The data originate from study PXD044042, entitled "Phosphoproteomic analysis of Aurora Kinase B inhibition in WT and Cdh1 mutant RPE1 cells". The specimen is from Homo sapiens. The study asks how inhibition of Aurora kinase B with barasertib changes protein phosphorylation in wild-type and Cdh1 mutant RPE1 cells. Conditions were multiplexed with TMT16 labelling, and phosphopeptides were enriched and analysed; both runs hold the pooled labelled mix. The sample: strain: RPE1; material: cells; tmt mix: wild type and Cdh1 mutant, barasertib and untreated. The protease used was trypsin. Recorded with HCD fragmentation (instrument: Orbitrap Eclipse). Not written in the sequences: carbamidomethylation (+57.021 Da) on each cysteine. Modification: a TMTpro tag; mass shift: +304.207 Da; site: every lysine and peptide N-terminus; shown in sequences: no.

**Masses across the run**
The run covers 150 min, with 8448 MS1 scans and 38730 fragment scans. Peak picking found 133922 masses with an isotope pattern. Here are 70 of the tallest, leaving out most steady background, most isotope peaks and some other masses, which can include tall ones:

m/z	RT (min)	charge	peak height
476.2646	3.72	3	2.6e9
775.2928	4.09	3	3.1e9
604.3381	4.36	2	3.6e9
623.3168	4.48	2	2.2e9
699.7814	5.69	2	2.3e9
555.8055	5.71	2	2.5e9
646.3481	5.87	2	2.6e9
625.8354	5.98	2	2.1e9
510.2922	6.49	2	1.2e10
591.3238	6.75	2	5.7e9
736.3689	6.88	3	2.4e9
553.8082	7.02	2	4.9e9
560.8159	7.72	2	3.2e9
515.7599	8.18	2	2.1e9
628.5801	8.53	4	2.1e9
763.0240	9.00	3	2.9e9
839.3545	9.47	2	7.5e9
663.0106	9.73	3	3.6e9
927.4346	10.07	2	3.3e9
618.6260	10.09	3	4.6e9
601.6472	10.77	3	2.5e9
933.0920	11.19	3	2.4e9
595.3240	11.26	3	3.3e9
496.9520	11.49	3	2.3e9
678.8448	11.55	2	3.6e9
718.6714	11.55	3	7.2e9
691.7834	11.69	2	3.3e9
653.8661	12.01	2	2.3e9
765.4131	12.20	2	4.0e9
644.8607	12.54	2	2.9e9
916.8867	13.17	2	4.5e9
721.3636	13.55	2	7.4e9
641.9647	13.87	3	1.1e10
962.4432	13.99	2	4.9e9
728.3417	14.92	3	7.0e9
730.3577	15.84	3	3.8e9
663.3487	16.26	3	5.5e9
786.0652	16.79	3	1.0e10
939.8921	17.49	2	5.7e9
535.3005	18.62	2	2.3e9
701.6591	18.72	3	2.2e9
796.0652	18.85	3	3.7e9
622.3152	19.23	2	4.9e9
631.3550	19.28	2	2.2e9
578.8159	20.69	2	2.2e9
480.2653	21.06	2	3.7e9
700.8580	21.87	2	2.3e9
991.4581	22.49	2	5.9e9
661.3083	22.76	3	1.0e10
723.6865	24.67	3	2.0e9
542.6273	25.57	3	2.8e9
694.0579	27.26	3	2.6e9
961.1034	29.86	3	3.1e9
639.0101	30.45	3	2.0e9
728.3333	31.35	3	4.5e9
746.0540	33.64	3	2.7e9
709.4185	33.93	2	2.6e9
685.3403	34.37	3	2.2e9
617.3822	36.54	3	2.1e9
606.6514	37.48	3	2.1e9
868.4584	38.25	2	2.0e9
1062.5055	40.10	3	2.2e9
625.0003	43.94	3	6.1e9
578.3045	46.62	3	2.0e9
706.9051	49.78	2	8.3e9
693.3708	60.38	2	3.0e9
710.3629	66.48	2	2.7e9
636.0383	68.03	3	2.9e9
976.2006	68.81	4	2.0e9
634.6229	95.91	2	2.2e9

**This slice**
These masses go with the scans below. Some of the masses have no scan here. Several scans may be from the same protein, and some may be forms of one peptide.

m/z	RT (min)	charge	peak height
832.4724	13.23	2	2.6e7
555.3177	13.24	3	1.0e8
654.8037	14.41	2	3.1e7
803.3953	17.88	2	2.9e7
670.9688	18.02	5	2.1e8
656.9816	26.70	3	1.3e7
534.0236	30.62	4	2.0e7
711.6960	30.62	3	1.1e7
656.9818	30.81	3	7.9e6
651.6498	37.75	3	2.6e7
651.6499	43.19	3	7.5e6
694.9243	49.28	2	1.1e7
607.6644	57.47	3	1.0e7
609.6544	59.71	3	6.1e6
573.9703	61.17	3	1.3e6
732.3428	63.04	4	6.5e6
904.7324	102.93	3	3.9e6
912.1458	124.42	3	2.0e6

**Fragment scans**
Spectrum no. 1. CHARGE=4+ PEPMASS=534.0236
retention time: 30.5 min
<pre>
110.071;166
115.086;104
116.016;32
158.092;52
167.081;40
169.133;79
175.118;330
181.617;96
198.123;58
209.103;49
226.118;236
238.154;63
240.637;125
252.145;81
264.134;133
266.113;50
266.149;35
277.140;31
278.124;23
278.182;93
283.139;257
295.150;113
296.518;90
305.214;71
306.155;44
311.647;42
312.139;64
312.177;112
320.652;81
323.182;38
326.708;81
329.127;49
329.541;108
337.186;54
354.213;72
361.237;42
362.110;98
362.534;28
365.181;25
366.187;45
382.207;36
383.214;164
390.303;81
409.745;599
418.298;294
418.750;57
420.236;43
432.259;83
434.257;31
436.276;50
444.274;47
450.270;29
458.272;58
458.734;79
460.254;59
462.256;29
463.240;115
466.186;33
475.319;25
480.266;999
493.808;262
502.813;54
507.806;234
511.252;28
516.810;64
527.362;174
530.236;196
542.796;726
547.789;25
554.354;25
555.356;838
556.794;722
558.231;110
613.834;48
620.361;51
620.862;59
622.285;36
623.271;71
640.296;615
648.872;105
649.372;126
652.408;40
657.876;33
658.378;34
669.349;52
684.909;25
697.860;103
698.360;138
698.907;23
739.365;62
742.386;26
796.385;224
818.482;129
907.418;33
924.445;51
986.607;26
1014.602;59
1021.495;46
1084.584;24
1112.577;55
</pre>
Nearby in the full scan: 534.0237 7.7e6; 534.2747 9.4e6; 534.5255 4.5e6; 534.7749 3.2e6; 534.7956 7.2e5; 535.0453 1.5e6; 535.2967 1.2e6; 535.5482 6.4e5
Plausible peptides:
1. LHPPS(ph)PVPQGVCPAHR 0.99
Protein: E3 ubiquitin-protein ligase TRIM11 (TRIM11, Q96F44)
Assigned peaks: 175.118 = y1+, 312.177 = y2+, 383.214 = y3+, 480.266 = y4+, 240.637 = y4++, 640.296 = y5+, 320.652 = y5++, 739.365 = y6+, 796.385 = y7+, 924.445 = y8+, 1021.495 = y9+, 511.252 = y9++, 418.298 = b1+, 555.356 = b2+, 278.182 = b2++, 652.408 = b3+, 326.708 = b3++, 458.734 = b5++, 1112.577 = b7+, 556.794 = b7++, 669.349 = b9++, 697.860 = b10++, 158.092 = y1-NH3+, 295.150 = y2-NH3+, 366.187 = y3-NH3+, 462.256 = y4-H2O+, 463.240 = y4-NH3+, 623.271 = y5-NH3+, 312.139 = y5-NH3++, 907.418 = y8-NH3+, 818.482 = b5-H3PO4+, 409.745 = b5-H3PO4++, 458.272 = b6-H3PO4++, 1014.602 = b7-H3PO4+, 507.806 = b7-H3PO4++, 547.789 = b7-H2O++, 620.361 = b9-H3PO4++, 648.872 = b10-H3PO4++, 390.303 = a1+, 527.362 = a2+, 1084.584 = a7+, 198.123 = int(PQ-CO), 209.103 = int(AH), 226.118 = int(PQ), 283.139 = int(PQG), 306.155 = int(PAH), 329.127 = int(CPA), 362.110 = int(PPS(ph)), 382.207 = int(VPQG), 466.186 = int(CPAH), 558.231 = int(PPS(ph)PV), 110.071 = Imm-H, 305.214 = tag ion, 620.862 = b9-H3PO4++ isotope, 649.372 = b10-H3PO4++ isotope, 698.360 = b10++ isotope

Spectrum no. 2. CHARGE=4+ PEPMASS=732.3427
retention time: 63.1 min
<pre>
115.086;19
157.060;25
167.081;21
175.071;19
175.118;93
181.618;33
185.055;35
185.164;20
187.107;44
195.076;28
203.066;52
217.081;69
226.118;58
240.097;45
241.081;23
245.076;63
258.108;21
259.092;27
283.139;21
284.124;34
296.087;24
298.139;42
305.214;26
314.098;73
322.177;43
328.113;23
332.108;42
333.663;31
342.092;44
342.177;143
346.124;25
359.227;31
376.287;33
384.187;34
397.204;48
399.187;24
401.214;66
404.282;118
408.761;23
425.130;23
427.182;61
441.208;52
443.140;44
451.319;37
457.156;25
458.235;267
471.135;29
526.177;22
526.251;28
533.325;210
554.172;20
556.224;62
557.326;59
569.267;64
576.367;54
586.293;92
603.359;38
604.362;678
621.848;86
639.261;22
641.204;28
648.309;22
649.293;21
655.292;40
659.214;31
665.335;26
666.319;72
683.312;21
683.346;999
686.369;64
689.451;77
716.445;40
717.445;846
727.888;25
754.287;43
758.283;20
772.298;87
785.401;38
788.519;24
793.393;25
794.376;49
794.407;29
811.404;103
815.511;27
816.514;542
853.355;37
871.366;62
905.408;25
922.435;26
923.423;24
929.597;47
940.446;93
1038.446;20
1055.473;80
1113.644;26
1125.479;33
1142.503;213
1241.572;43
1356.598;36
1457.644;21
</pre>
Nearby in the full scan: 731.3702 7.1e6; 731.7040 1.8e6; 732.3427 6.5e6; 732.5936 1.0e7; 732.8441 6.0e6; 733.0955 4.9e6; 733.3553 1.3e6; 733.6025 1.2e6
Plausible peptides:
1. VEAIVIS(ph)DEETDVSDEQPQGPER 0.99
Protein: Zinc finger and BTB domain-containing protein 3 (ZBTB3, Q9H5J0)
Assigned peaks: 175.118 = y1+, 401.214 = y3+, 458.235 = y4+, 586.293 = y5+, 683.346 = y6+, 342.177 = y6++, 811.404 = y7+, 940.446 = y8+, 1055.473 = y9+, 1142.503 = y10+, 1241.572 = y11+, 1356.598 = y12+, 1457.644 = y13+, 404.282 = b1+, 533.325 = b2+, 604.362 = b3+, 717.445 = b4+, 816.514 = b5+, 929.597 = b6+, 384.187 = y3-NH3+, 441.208 = y4-NH3+, 569.267 = y5-NH3+, 665.335 = y6-H2O+, 666.319 = y6-NH3+, 333.663 = y6-NH3++, 793.393 = y7-H2O+, 794.376 = y7-NH3+, 397.204 = y7-H2O++, 922.435 = y8-H2O+, 923.423 = y8-NH3+, 1038.446 = y9-NH3+, 1125.479 = y10-NH3+, 1113.644 = b8-H3PO4+, 376.287 = a1+, 576.367 = a3+, 689.451 = a4+, 788.519 = a5+, 175.071 = int(SD-CO), 185.055 = int(SD-H2O), 187.107 = int(VS), 203.066 = int(SD), 217.081 = int(TD), 226.118 = int(QP), 240.097 = int(EQ-H2O), 241.081 = int(EE-H2O), 245.076 = int(DE), 258.108 = int(EQ), 259.092 = int(EE), 283.139 = int(PQG), 284.124 = int(GPE), 314.098 = int(SDE-H2O), 328.113 = int(ETD-H2O), 332.108 = int(SDE), 346.124 = int(ETD), 305.214 = tag ion

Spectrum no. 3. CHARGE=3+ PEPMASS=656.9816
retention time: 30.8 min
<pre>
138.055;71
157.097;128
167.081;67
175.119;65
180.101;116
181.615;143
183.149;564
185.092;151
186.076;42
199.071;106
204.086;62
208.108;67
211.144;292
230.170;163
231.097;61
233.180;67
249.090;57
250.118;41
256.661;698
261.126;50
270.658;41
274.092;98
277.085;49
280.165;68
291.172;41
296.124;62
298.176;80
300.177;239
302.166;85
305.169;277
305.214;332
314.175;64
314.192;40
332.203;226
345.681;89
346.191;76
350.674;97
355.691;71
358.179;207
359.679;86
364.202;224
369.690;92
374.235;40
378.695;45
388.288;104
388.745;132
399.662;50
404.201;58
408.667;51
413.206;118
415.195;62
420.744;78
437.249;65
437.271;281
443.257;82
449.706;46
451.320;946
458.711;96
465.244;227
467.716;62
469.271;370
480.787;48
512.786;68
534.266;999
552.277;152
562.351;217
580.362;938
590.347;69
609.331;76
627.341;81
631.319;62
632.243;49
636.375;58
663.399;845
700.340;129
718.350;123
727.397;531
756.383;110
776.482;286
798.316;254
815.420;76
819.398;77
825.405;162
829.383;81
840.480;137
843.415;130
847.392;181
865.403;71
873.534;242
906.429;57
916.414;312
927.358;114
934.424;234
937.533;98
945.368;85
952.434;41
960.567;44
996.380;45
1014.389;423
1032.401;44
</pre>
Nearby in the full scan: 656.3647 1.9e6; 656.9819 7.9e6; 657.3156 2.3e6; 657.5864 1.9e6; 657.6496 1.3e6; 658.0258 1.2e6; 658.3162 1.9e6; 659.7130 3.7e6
Plausible peptides:
1. CS(ph)PSESPLM(ox)EK 0.98
Protein: Sodium-dependent phosphate transporter 1 (SLC20A1, Q8WUM9)
Assigned peaks: 451.320 = y1+, 580.362 = y2+, 727.397 = y3+, 364.202 = y3++, 840.480 = y4+, 420.744 = y4++, 937.533 = y5+, 469.271 = y5++, 512.786 = y6++, 465.244 = b1+, 632.243 = b2+, 945.368 = b5+, 1032.401 = b6+, 562.351 = y2-H2O+, 663.399 = y3-CH4SO+, 332.203 = y3-CH4SO++, 355.691 = y3-NH3++, 776.482 = y4-CH4SO+, 388.745 = y4-CH4SO++, 873.534 = y5-CH4SO+, 437.271 = y5-CH4SO++, 960.567 = y6-CH4SO+, 480.787 = y6-CH4SO++, 534.266 = b2-H3PO4+, 631.319 = b3-H3PO4+, 718.350 = b4-H3PO4+, 798.316 = b4-H2O+, 847.392 = b5-H3PO4+, 927.358 = b5-H2O+, 934.424 = b6-H3PO4+, 1014.389 = b6-H2O+, 437.249 = a1+, 157.097 = int(PS-CO), 167.081 = int(PS-H2O), 183.149 = int(PL-CO), 185.092 = int(PS), 211.144 = int(PL), 249.090 = int(M(ox)E-CO), 261.126 = int(LM(ox)), 277.085 = int(M(ox)E), 280.165 = int(SPL-H2O), 298.176 = int(SPL), 358.179 = int(PLM(ox)), 305.214 = tag ion

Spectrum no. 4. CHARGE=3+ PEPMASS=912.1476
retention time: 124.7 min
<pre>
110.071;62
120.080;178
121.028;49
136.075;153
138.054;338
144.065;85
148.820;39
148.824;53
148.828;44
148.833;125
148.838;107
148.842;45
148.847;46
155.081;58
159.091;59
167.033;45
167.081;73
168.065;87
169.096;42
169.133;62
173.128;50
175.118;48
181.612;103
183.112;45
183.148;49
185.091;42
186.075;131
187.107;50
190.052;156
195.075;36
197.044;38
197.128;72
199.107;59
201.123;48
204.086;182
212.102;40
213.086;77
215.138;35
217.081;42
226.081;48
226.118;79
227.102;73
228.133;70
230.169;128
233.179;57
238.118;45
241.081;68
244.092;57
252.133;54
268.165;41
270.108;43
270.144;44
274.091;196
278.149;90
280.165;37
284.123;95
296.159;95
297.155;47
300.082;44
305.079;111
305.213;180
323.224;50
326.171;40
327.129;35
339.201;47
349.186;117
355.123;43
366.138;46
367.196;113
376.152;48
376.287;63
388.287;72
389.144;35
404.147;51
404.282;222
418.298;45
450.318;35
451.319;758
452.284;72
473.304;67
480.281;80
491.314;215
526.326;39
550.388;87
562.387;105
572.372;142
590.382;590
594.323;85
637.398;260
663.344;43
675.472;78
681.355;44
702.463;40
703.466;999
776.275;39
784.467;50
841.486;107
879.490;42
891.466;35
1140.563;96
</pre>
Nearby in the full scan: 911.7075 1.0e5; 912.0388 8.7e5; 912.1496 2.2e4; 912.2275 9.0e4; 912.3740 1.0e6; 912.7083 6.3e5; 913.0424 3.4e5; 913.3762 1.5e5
Plausible peptides:
1. VSVIPPT(ph)ALNSIDSDGFWK 0.65
2. VSVIPPTALNSIDS(ph)DGFWK 0.15
3. another sequence or form 0.20
The fragments leave the site open.
Protein: Diacylglycerol kinase delta (DGKD, Q16760)
Assigned peaks (top candidate): 451.319 = y1+, 637.398 = y2+, 784.467 = y3+, 841.486 = y4+, 404.282 = b1+, 491.314 = b2+, 590.382 = b3+, 703.466 = b4+, 1140.563 = y7-H2O+, 473.304 = b2-H2O+, 572.372 = b3-H2O+, 376.287 = a1+, 562.387 = a3+, 675.472 = a4+, 879.490 = precursor-H3PO4+++, 120.080 = Imm-F, 159.091 = Imm-W, 305.213 = tag ion

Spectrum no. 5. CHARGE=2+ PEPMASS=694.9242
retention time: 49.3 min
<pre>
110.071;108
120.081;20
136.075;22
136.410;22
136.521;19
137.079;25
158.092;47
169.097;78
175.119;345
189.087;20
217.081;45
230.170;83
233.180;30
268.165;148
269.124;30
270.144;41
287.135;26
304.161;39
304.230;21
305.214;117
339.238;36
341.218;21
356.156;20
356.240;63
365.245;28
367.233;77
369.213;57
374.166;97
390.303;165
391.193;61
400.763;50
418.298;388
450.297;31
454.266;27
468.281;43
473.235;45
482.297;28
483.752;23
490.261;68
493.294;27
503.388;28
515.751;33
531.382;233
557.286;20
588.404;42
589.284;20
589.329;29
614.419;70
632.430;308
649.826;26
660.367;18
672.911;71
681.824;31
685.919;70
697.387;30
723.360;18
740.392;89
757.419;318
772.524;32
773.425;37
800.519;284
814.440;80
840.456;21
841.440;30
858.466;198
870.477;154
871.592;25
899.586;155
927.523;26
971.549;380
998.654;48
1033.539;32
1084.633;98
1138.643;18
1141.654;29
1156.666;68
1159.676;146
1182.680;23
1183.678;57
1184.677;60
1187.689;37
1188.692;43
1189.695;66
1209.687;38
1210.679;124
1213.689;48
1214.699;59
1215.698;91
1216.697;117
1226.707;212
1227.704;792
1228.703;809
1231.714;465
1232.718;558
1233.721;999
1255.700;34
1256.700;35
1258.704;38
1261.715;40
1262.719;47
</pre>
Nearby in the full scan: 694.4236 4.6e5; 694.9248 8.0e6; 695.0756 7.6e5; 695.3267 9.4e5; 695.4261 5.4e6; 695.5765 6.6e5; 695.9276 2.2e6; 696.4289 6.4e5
Plausible peptides:
1. LITPAVVSER 0.99
Protein: Small ribosomal subunit protein eS25 (RPS25, P62851)
Assigned peaks: 175.119 = y1+, 304.161 = y2+, 391.193 = y3+, 490.261 = y4+, 589.329 = y5+, 660.367 = y6+, 757.419 = y7+, 858.466 = y8+, 971.549 = y9+, 418.298 = b1+, 531.382 = b2+, 632.430 = b3+, 800.519 = b5+, 899.586 = b6+, 998.654 = b7+, 158.092 = y1-NH3+, 287.135 = y2-NH3+, 374.166 = y3-NH3+, 473.235 = y4-NH3+, 740.392 = y7-NH3+, 840.456 = y8-H2O+, 841.440 = y8-NH3+, 614.419 = b3-H2O+, 390.303 = a1+, 503.388 = a2+, 772.524 = a5+, 871.592 = a6+, 685.919 = precursor-H2O++, 268.165 = int(PAV), 270.144 = int(TPA), 367.233 = int(PAVV), 369.213 = int(TPAV), 454.266 = int(PAVVS), 305.214 = tag ion

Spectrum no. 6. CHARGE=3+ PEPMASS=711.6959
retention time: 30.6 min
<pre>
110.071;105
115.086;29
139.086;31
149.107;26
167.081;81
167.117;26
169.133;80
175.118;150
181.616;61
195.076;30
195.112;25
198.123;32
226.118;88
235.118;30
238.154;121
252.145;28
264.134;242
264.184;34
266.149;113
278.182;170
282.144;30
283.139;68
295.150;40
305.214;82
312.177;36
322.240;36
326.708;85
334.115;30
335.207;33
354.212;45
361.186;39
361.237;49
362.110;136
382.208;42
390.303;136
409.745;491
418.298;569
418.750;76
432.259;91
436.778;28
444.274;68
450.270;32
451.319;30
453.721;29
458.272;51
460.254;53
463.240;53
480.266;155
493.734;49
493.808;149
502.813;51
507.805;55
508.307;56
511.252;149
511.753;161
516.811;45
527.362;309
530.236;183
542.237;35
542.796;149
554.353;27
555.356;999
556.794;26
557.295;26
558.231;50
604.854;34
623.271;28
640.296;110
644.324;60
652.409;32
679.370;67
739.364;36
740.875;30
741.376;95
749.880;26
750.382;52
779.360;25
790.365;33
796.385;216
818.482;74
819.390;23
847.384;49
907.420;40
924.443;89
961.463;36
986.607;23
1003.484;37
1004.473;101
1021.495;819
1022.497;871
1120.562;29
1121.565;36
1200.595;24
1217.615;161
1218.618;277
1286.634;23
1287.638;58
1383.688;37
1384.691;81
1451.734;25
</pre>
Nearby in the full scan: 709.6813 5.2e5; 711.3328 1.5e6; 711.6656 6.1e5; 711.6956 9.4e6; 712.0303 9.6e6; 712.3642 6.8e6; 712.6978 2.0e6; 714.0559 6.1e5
Same neutral mass as scan 1, in a different charge state and at about the same time. Shared peaks include that scan's y2+, y4+, y5+, y6+, y7+, y8+, y9+ and y9++.
Plausible peptides:
1. LHPPS(ph)PVPQGVCPAHR 0.99
Protein: E3 ubiquitin-protein ligase TRIM11 (TRIM11, Q96F44)
Assigned peaks: 175.118 = y1+, 312.177 = y2+, 480.266 = y4+, 640.296 = y5+, 739.364 = y6+, 796.385 = y7+, 924.443 = y8+, 1021.495 = y9+, 511.252 = y9++, 1120.562 = y10+, 1217.615 = y11+, 418.298 = b1+, 555.356 = b2+, 278.182 = b2++, 652.409 = b3+, 326.708 = b3++, 556.794 = b7++, 295.150 = y2-NH3+, 463.240 = y4-NH3+, 623.271 = y5-NH3+, 779.360 = y7-NH3+, 907.420 = y8-NH3+, 1004.473 = y9-NH3+, 1200.595 = y11-NH3+, 1286.634 = y12-H3PO4+, 1383.688 = y13-H3PO4+, 740.875 = y14-H3PO4++, 818.482 = b5-H3PO4+, 409.745 = b5-H3PO4++, 458.272 = b6-H3PO4++, 507.805 = b7-H3PO4++, 390.303 = a1+, 527.362 = a2+, 167.117 = int(PP-CO), 195.112 = int(PP), 198.123 = int(PQ-CO), 226.118 = int(PQ), 235.118 = int(HP), 283.139 = int(PQG), 362.110 = int(PPS(ph)), 382.208 = int(VPQG), 542.237 = int(PQGVC), 558.231 = int(PPS(ph)PV), 110.071 = Imm-H, 305.214 = tag ion, 508.307 = b7-H3PO4++ isotope, 511.753 = y9++ isotope, 557.295 = b7++ isotope, 1022.497 = y9+ isotope, 1121.565 = y10+ isotope

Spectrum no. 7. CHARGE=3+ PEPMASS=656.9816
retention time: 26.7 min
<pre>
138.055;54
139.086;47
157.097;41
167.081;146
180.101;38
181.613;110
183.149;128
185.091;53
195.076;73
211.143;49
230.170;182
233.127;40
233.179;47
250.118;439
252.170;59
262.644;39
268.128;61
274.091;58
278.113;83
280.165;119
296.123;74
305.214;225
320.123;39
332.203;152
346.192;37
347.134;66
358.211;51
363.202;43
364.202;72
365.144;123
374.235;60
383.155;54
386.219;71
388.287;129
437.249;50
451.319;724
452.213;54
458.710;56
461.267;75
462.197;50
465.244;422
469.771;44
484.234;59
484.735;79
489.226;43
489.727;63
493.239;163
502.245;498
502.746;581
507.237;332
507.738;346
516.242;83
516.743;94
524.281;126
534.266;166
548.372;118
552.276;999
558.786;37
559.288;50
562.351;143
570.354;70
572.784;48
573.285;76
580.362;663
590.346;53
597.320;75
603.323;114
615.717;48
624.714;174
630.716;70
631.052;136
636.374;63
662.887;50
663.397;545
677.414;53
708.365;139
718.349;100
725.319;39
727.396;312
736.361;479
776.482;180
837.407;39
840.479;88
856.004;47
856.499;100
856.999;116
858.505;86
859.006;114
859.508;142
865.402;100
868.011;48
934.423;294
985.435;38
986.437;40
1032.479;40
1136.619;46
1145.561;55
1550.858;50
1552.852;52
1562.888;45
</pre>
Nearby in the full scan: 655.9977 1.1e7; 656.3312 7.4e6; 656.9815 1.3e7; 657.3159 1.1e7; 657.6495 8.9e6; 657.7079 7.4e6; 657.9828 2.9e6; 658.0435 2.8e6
The same precursor as scan 3, but 4 min earlier. A modification may sit on another residue here, which would move the fragments between the two sites. The peaks in common include that scan's b1+, y1+, y2+, y3+, y3++ and y4+.
Plausible peptides:
1. CSPSES(ph)PLM(ox)EK 0.99
Protein: Sodium-dependent phosphate transporter 1 (SLC20A1, Q8WUM9)
Assigned peaks: 451.319 = y1+, 580.362 = y2+, 727.396 = y3+, 364.202 = y3++, 840.479 = y4+, 465.244 = b1+, 552.276 = b2+, 736.361 = b4+, 865.402 = b5+, 562.351 = y2-H2O+, 663.397 = y3-CH4SO+, 332.203 = y3-CH4SO++, 776.482 = y4-CH4SO+, 534.266 = b2-H2O+, 718.349 = b4-H2O+, 934.423 = b6-H3PO4+, 437.249 = a1+, 524.281 = a2+, 708.365 = a4+, 837.407 = a5+, 305.214 = tag ion

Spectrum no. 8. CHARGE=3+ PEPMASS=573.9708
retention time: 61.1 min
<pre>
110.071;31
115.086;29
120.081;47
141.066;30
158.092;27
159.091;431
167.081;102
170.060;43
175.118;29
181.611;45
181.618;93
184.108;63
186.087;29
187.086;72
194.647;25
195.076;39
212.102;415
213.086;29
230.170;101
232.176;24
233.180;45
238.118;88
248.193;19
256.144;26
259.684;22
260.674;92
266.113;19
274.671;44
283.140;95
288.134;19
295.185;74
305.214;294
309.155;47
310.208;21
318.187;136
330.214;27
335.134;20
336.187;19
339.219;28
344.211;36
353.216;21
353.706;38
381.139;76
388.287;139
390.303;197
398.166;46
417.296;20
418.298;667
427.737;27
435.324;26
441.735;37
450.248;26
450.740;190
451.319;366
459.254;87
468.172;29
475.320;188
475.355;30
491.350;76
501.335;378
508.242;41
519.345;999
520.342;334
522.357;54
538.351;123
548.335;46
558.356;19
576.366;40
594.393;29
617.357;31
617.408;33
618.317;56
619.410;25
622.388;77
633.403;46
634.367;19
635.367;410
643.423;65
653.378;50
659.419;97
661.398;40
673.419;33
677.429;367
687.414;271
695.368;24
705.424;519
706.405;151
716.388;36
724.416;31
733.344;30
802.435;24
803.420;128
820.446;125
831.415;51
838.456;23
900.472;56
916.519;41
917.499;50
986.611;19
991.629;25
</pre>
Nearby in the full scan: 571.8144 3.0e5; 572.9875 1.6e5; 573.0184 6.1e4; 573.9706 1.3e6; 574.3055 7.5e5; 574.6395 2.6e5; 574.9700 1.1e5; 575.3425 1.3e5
Plausible peptides:
1. LTWPNADS(ph)K 0.99
Protein: Sodium-dependent phosphate transporter 1 (SLC20A1, Q8WUM9)
Assigned peaks: 451.319 = y1+, 618.317 = y2+, 733.344 = y3+, 508.242 = y6++, 418.298 = b1+, 519.345 = b2+, 705.424 = b3+, 916.519 = b5+, 520.342 = y2-H3PO4+, 260.674 = y2-H3PO4++, 635.367 = y3-H3PO4+, 318.187 = y3-H3PO4++, 706.405 = y4-H3PO4+, 353.706 = y4-H3PO4++, 820.446 = y5-H3PO4+, 917.499 = y6-H3PO4+, 459.254 = y6-H3PO4++, 501.335 = b2-H2O+, 687.414 = b3-H2O+, 390.303 = a1+, 491.350 = a2+, 677.429 = a3+, 158.092 = int(NA-CO), 184.108 = int(PN-CO), 186.087 = int(NA), 212.102 = int(PN), 283.140 = int(PNA), 288.134 = int(TW), 398.166 = int(PNAD), 159.091 = Imm-W, 305.214 = tag ion

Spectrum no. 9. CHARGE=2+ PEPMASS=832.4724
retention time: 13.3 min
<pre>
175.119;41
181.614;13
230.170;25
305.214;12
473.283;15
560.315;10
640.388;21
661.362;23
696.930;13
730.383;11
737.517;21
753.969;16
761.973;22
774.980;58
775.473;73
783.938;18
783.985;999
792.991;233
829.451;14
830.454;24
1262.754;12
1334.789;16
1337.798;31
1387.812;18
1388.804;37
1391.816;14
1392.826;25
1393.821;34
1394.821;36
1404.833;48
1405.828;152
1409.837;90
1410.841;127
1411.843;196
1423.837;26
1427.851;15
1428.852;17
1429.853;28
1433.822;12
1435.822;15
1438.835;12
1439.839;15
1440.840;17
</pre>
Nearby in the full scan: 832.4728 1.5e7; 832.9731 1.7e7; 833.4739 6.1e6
Plausible peptides:
1. KVS(ph)TSGQIR 0.90
Protein: Diacylglycerol kinase delta (DGKD, Q16760) (or a close relative)
Assigned peaks: 175.119 = y1+, 473.283 = y4+, 560.315 = y5+, 661.362 = y6+, 737.517 = b1+, 730.383 = y7-H3PO4+, 829.451 = y8-H3PO4+, 305.214 = tag ion

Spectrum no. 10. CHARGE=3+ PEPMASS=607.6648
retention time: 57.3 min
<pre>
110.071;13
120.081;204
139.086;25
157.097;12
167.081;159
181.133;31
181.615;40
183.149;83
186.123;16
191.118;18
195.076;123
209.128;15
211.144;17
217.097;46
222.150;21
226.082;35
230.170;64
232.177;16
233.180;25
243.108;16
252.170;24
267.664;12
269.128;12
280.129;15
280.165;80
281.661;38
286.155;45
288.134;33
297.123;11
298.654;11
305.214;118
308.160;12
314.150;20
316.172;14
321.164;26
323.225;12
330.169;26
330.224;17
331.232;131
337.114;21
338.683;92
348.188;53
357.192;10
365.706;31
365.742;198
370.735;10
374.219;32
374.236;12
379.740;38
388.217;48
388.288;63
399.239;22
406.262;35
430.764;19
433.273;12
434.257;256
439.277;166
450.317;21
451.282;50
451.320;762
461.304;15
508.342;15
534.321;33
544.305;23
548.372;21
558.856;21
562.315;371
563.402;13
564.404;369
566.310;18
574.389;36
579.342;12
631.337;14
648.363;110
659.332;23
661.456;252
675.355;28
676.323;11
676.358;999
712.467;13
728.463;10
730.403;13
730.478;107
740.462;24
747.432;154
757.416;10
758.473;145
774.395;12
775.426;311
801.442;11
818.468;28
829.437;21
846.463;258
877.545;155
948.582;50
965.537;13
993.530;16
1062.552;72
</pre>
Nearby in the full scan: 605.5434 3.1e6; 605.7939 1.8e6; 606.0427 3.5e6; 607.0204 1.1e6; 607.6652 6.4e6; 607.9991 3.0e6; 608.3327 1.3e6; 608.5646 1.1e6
Plausible peptides:
1. EQNVAFS(ph)PLK 0.99
Protein: Dihydropyrimidine dehydrogenase [NADP(+)] (DPYD, Q12882)
Assigned peaks: 451.320 = y1+, 564.404 = y2+, 661.456 = y3+, 331.232 = y3++, 434.257 = b1+, 562.315 = b2+, 676.358 = b3+, 775.426 = b4+, 846.463 = b5+, 993.530 = b6+, 730.478 = y4-H3PO4+, 365.742 = y4-H3PO4++, 877.545 = y5-H3PO4+, 439.277 = y5-H3PO4++, 948.582 = y6-H3PO4+, 544.305 = b2-H2O+, 659.332 = b3-NH3+, 757.416 = b4-H2O+, 829.437 = b5-NH3+, 1062.552 = b7-H3PO4+, 406.262 = a1+, 534.321 = a2+, 648.363 = a3+, 747.432 = a4+, 818.468 = a5+, 965.537 = a6+, 183.149 = int(PL-CO), 211.144 = int(PL), 243.108 = int(QN), 120.081 = Imm-F, 305.214 = tag ion

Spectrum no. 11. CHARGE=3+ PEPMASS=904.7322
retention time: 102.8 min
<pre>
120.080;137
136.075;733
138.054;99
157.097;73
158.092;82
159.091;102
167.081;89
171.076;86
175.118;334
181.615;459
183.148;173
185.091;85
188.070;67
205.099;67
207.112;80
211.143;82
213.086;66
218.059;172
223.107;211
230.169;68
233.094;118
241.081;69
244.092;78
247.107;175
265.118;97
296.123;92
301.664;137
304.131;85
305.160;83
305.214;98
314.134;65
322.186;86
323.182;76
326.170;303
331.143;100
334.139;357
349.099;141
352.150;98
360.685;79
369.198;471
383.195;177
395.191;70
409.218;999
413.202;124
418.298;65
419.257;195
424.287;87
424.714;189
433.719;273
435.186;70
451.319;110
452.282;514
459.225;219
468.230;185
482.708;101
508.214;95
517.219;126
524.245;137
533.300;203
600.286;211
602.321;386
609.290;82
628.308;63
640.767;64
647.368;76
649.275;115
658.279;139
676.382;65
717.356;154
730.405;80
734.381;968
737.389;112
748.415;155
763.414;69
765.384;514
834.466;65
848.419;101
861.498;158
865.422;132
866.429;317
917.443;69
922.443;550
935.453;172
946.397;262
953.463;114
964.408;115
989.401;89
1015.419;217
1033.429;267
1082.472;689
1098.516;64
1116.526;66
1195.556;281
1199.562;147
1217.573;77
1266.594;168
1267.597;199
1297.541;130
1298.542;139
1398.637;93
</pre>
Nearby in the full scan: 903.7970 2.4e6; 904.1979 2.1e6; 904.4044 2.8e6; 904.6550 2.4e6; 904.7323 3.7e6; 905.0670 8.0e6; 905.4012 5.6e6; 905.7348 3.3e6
Plausible peptides:
1. NNS(ph)YTSYTMAICGMPLDSFR 0.99
Protein: Sodium-dependent phosphate transporter 1 (SLC20A1, Q8WUM9)
Assigned peaks: 175.118 = y1+, 322.186 = y2+, 409.218 = y3+, 524.245 = y4+, 734.381 = y6+, 865.422 = y7+, 922.443 = y8+, 1082.472 = y9+, 1195.556 = y10+, 1266.594 = y11+, 419.257 = b1+, 533.300 = b2+, 964.408 = b5+, 158.092 = y1-NH3+, 305.160 = y2-NH3+, 717.356 = y6-NH3+, 602.321 = b3-H3PO4+, 765.384 = b4-H3PO4+, 866.429 = b5-H3PO4+, 946.397 = b5-H2O+, 953.463 = b6-H3PO4+, 1033.429 = b6-H2O+, 1116.526 = b7-H3PO4+, 1217.573 = b8-H3PO4+, 1297.541 = b8-H2O+, 183.148 = int(PL-CO), 205.099 = int(TM-CO), 211.143 = int(PL), 218.059 = int(CG), 233.094 = int(TM), 247.107 = int(YT-H2O), 265.118 = int(YT), 304.131 = int(TMA), 326.170 = int(PLD), 331.143 = int(ICG), 334.139 = int(YTS-H2O), 349.099 = int(CGM), 352.150 = int(YTS), 413.202 = int(PLDS), 120.080 = Imm-F, 136.075 = Imm-Y, 305.214 = tag ion, 1267.597 = y11+ isotope, 1298.542 = b8-H2O+ isotope

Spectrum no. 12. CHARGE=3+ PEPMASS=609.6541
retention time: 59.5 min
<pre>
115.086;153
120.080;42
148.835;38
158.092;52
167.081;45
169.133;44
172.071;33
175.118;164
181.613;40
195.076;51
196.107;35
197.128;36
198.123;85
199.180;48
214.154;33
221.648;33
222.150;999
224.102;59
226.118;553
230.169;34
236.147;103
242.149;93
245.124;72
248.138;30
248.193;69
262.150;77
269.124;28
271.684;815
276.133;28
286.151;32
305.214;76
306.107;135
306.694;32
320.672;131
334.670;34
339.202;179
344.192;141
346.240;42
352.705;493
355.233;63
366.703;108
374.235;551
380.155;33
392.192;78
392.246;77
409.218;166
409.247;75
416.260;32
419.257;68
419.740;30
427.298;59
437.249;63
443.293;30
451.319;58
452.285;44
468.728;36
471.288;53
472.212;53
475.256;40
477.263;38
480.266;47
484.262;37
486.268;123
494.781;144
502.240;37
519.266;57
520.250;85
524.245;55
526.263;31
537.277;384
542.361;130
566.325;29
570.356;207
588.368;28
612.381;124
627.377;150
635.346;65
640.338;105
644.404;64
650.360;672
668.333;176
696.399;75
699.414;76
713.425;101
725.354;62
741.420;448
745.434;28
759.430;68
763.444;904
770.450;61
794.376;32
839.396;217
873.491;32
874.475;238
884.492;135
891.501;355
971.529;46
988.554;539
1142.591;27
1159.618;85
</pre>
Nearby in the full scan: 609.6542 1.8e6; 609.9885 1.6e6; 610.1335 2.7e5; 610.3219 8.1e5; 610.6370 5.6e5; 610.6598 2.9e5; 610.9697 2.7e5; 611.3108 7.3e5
Plausible peptides:
1. S(ph)PVGNPQLIQFSR 0.99
Protein: Meiosis regulator and mRNA stability factor 1 (MARF1, Q9Y4F3)
Assigned peaks: 175.118 = y1+, 262.150 = y2+, 409.218 = y3+, 537.277 = y4+, 650.360 = y5+, 763.444 = y6+, 891.501 = y7+, 988.554 = y8+, 494.781 = y8++, 1159.618 = y10+, 472.212 = b1+, 668.333 = b3+, 725.354 = b4+, 839.396 = b5+, 158.092 = y1-NH3+, 245.124 = y2-NH3+, 392.192 = y3-NH3+, 196.107 = y3-H2O++, 519.266 = y4-H2O+, 520.250 = y4-NH3+, 745.434 = y6-H2O+, 873.491 = y7-H2O+, 874.475 = y7-NH3+, 437.249 = y7-H2O++, 971.529 = y8-NH3+, 486.268 = y8-NH3++, 1142.591 = y10-NH3+, 471.288 = b2-H3PO4+, 570.356 = b3-H3PO4+, 627.377 = b4-H3PO4+, 741.420 = b5-H3PO4+, 640.338 = a3+, 169.133 = int(PV-CO), 172.071 = int(GN), 197.128 = int(PV), 198.123 = int(PQ-CO), 214.154 = int(QL-CO), 226.118 = int(PQ), 242.149 = int(QL), 248.138 = int(QF-CO), 269.124 = int(GNP), 276.133 = int(QF), 339.202 = int(PQL), 355.233 = int(QLI), 452.285 = int(PQLI), 120.080 = Imm-F, 305.214 = tag ion

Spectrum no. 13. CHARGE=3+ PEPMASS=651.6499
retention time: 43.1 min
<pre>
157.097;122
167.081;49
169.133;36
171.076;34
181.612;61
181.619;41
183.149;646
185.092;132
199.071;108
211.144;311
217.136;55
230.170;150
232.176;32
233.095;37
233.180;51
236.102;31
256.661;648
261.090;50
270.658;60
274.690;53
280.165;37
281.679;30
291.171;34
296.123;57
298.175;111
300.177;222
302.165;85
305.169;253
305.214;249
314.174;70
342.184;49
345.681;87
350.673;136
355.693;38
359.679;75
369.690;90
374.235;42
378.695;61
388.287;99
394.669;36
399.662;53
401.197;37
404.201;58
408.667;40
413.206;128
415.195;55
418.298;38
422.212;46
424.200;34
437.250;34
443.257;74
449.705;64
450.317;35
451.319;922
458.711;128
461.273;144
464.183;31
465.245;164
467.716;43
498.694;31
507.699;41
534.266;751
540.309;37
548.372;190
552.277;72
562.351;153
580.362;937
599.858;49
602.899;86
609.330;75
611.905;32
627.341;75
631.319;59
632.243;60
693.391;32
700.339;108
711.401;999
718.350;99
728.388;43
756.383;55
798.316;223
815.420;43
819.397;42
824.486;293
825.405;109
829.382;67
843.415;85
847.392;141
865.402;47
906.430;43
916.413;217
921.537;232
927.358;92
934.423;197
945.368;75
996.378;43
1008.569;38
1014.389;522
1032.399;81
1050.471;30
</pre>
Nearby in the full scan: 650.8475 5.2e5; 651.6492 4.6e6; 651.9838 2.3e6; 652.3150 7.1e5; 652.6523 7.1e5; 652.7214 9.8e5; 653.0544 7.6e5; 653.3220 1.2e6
Against scan 3, the neutral mass is about 16.00 Da lighter. Shared peaks include that scan's b1+, b2+, b5+, b6+, y1+ and y2+. Moved by the same mass, divided by the ion's charge: that scan's y3+ to 711.401, y4+ to 824.486, y5+ to 921.537, y5++ to 461.273.
Plausible peptides:
1. CS(ph)PSESPLMEK 0.99
Protein: Sodium-dependent phosphate transporter 1 (SLC20A1, Q8WUM9)
Assigned peaks: 451.319 = y1+, 580.362 = y2+, 711.401 = y3+, 824.486 = y4+, 921.537 = y5+, 461.273 = y5++, 1008.569 = y6+, 465.245 = b1+, 632.243 = b2+, 945.368 = b5+, 1032.399 = b6+, 562.351 = y2-H2O+, 281.679 = y2-H2O++, 693.391 = y3-H2O+, 534.266 = b2-H3PO4+, 631.319 = b3-H3PO4+, 718.350 = b4-H3PO4+, 798.316 = b4-H2O+, 847.392 = b5-H3PO4+, 927.358 = b5-H2O+, 934.423 = b6-H3PO4+, 1014.389 = b6-H2O+, 437.250 = a1+, 157.097 = int(PS-CO), 167.081 = int(PS-H2O), 183.149 = int(PL-CO), 185.092 = int(PS), 211.144 = int(PL), 233.095 = int(ME-CO), 261.090 = int(ME), 280.165 = int(SPL-H2O), 298.175 = int(SPL), 342.184 = int(PLM), 305.214 = tag ion

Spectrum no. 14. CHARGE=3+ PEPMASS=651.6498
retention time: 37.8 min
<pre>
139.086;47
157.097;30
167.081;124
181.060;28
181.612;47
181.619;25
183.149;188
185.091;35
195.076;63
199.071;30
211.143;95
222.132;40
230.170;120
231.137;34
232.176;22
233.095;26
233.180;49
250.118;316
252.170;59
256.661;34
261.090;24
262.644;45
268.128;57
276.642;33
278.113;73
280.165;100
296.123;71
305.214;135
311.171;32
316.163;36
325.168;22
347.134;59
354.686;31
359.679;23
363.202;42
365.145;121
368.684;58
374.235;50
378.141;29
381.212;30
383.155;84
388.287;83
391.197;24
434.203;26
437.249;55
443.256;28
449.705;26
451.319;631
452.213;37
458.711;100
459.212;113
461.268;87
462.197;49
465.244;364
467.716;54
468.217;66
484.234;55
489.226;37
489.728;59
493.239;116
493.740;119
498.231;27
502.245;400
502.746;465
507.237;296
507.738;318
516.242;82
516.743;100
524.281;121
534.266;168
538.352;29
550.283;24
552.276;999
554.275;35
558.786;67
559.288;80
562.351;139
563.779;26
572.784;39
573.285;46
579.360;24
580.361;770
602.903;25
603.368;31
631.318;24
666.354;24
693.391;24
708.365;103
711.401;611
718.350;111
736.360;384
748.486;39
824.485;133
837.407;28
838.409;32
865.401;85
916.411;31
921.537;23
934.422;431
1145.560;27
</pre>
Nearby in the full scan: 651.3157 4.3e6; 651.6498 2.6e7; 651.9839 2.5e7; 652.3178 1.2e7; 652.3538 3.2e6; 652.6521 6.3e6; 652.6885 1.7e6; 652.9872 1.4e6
The same precursor as scan 13, but 5 min earlier. A modification may sit on another residue here, which would move the fragments between the two sites. The peaks in common include that scan's b1+, y1+, y2+, y3+, y4+, y5+ and y5++.
Plausible peptides:
1. CSPSES(ph)PLMEK 0.99
Protein: Sodium-dependent phosphate transporter 1 (SLC20A1, Q8WUM9)
Assigned peaks: 451.319 = y1+, 580.361 = y2+, 711.401 = y3+, 824.485 = y4+, 921.537 = y5+, 461.268 = y5++, 465.244 = b1+, 552.276 = b2+, 736.360 = b4+, 865.401 = b5+, 562.351 = y2-H2O+, 693.391 = y3-H2O+, 534.266 = b2-H2O+, 631.318 = b3-H2O+, 718.350 = b4-H2O+, 934.422 = b6-H3PO4+, 437.249 = a1+, 524.281 = a2+, 708.365 = a4+, 837.407 = a5+, 157.097 = int(SP-CO), 167.081 = int(SP-H2O), 183.149 = int(PL-CO), 185.091 = int(SP), 211.143 = int(PL), 233.095 = int(ME-CO), 261.090 = int(ME), 378.141 = int(S(ph)PL), 305.214 = tag ion

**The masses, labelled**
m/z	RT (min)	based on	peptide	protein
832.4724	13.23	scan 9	KVS(ph)TSGQIR	DGKD (or a close relative)
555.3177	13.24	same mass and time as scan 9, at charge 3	KVS(ph)TSGQIR	DGKD (or a close relative)
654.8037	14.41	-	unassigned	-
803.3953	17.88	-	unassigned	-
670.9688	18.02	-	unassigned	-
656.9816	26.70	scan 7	CSPSES(ph)PLM(ox)EK	SLC20A1
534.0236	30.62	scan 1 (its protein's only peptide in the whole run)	LHPPS(ph)PVPQGVCPAHR	TRIM11 (rests on one peptide)
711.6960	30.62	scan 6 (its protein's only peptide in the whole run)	LHPPS(ph)PVPQGVCPAHR	TRIM11 (rests on one peptide)
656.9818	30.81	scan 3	CS(ph)PSESPLM(ox)EK	SLC20A1
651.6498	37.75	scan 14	CSPSES(ph)PLMEK	SLC20A1
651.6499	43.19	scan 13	CS(ph)PSESPLMEK	SLC20A1
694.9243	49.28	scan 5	LITPAVVSER	RPS25
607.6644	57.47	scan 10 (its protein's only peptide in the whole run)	EQNVAFS(ph)PLK	DPYD (rests on one peptide)
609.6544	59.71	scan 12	S(ph)PVGNPQLIQFSR	MARF1
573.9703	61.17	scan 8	LTWPNADS(ph)K	SLC20A1
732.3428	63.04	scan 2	VEAIVIS(ph)DEETDVSDEQPQGPER	ZBTB3
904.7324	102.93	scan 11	NNS(ph)YTSYTMAICGMPLDSFR	SLC20A1
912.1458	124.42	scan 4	VSVIPPT(ph)ALNSIDSDGFWK (site uncertain)	DGKD

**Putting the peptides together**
- Scans 3, 7, 8, 11, 13 and 14: 3 peptides of Sodium-dependent phosphate transporter 1 (SLC20A1, Q8WUM9). These scans cover residues 264-274, 415-434 and 448-456 of its 679 residues.
- Scans 4 and 9: 2 peptides of Diacylglycerol kinase delta (DGKD, Q16760). These scans cover residues 42-50 and 293-311 of its 1214 residues. 1 of the peptides could also come from a close relative.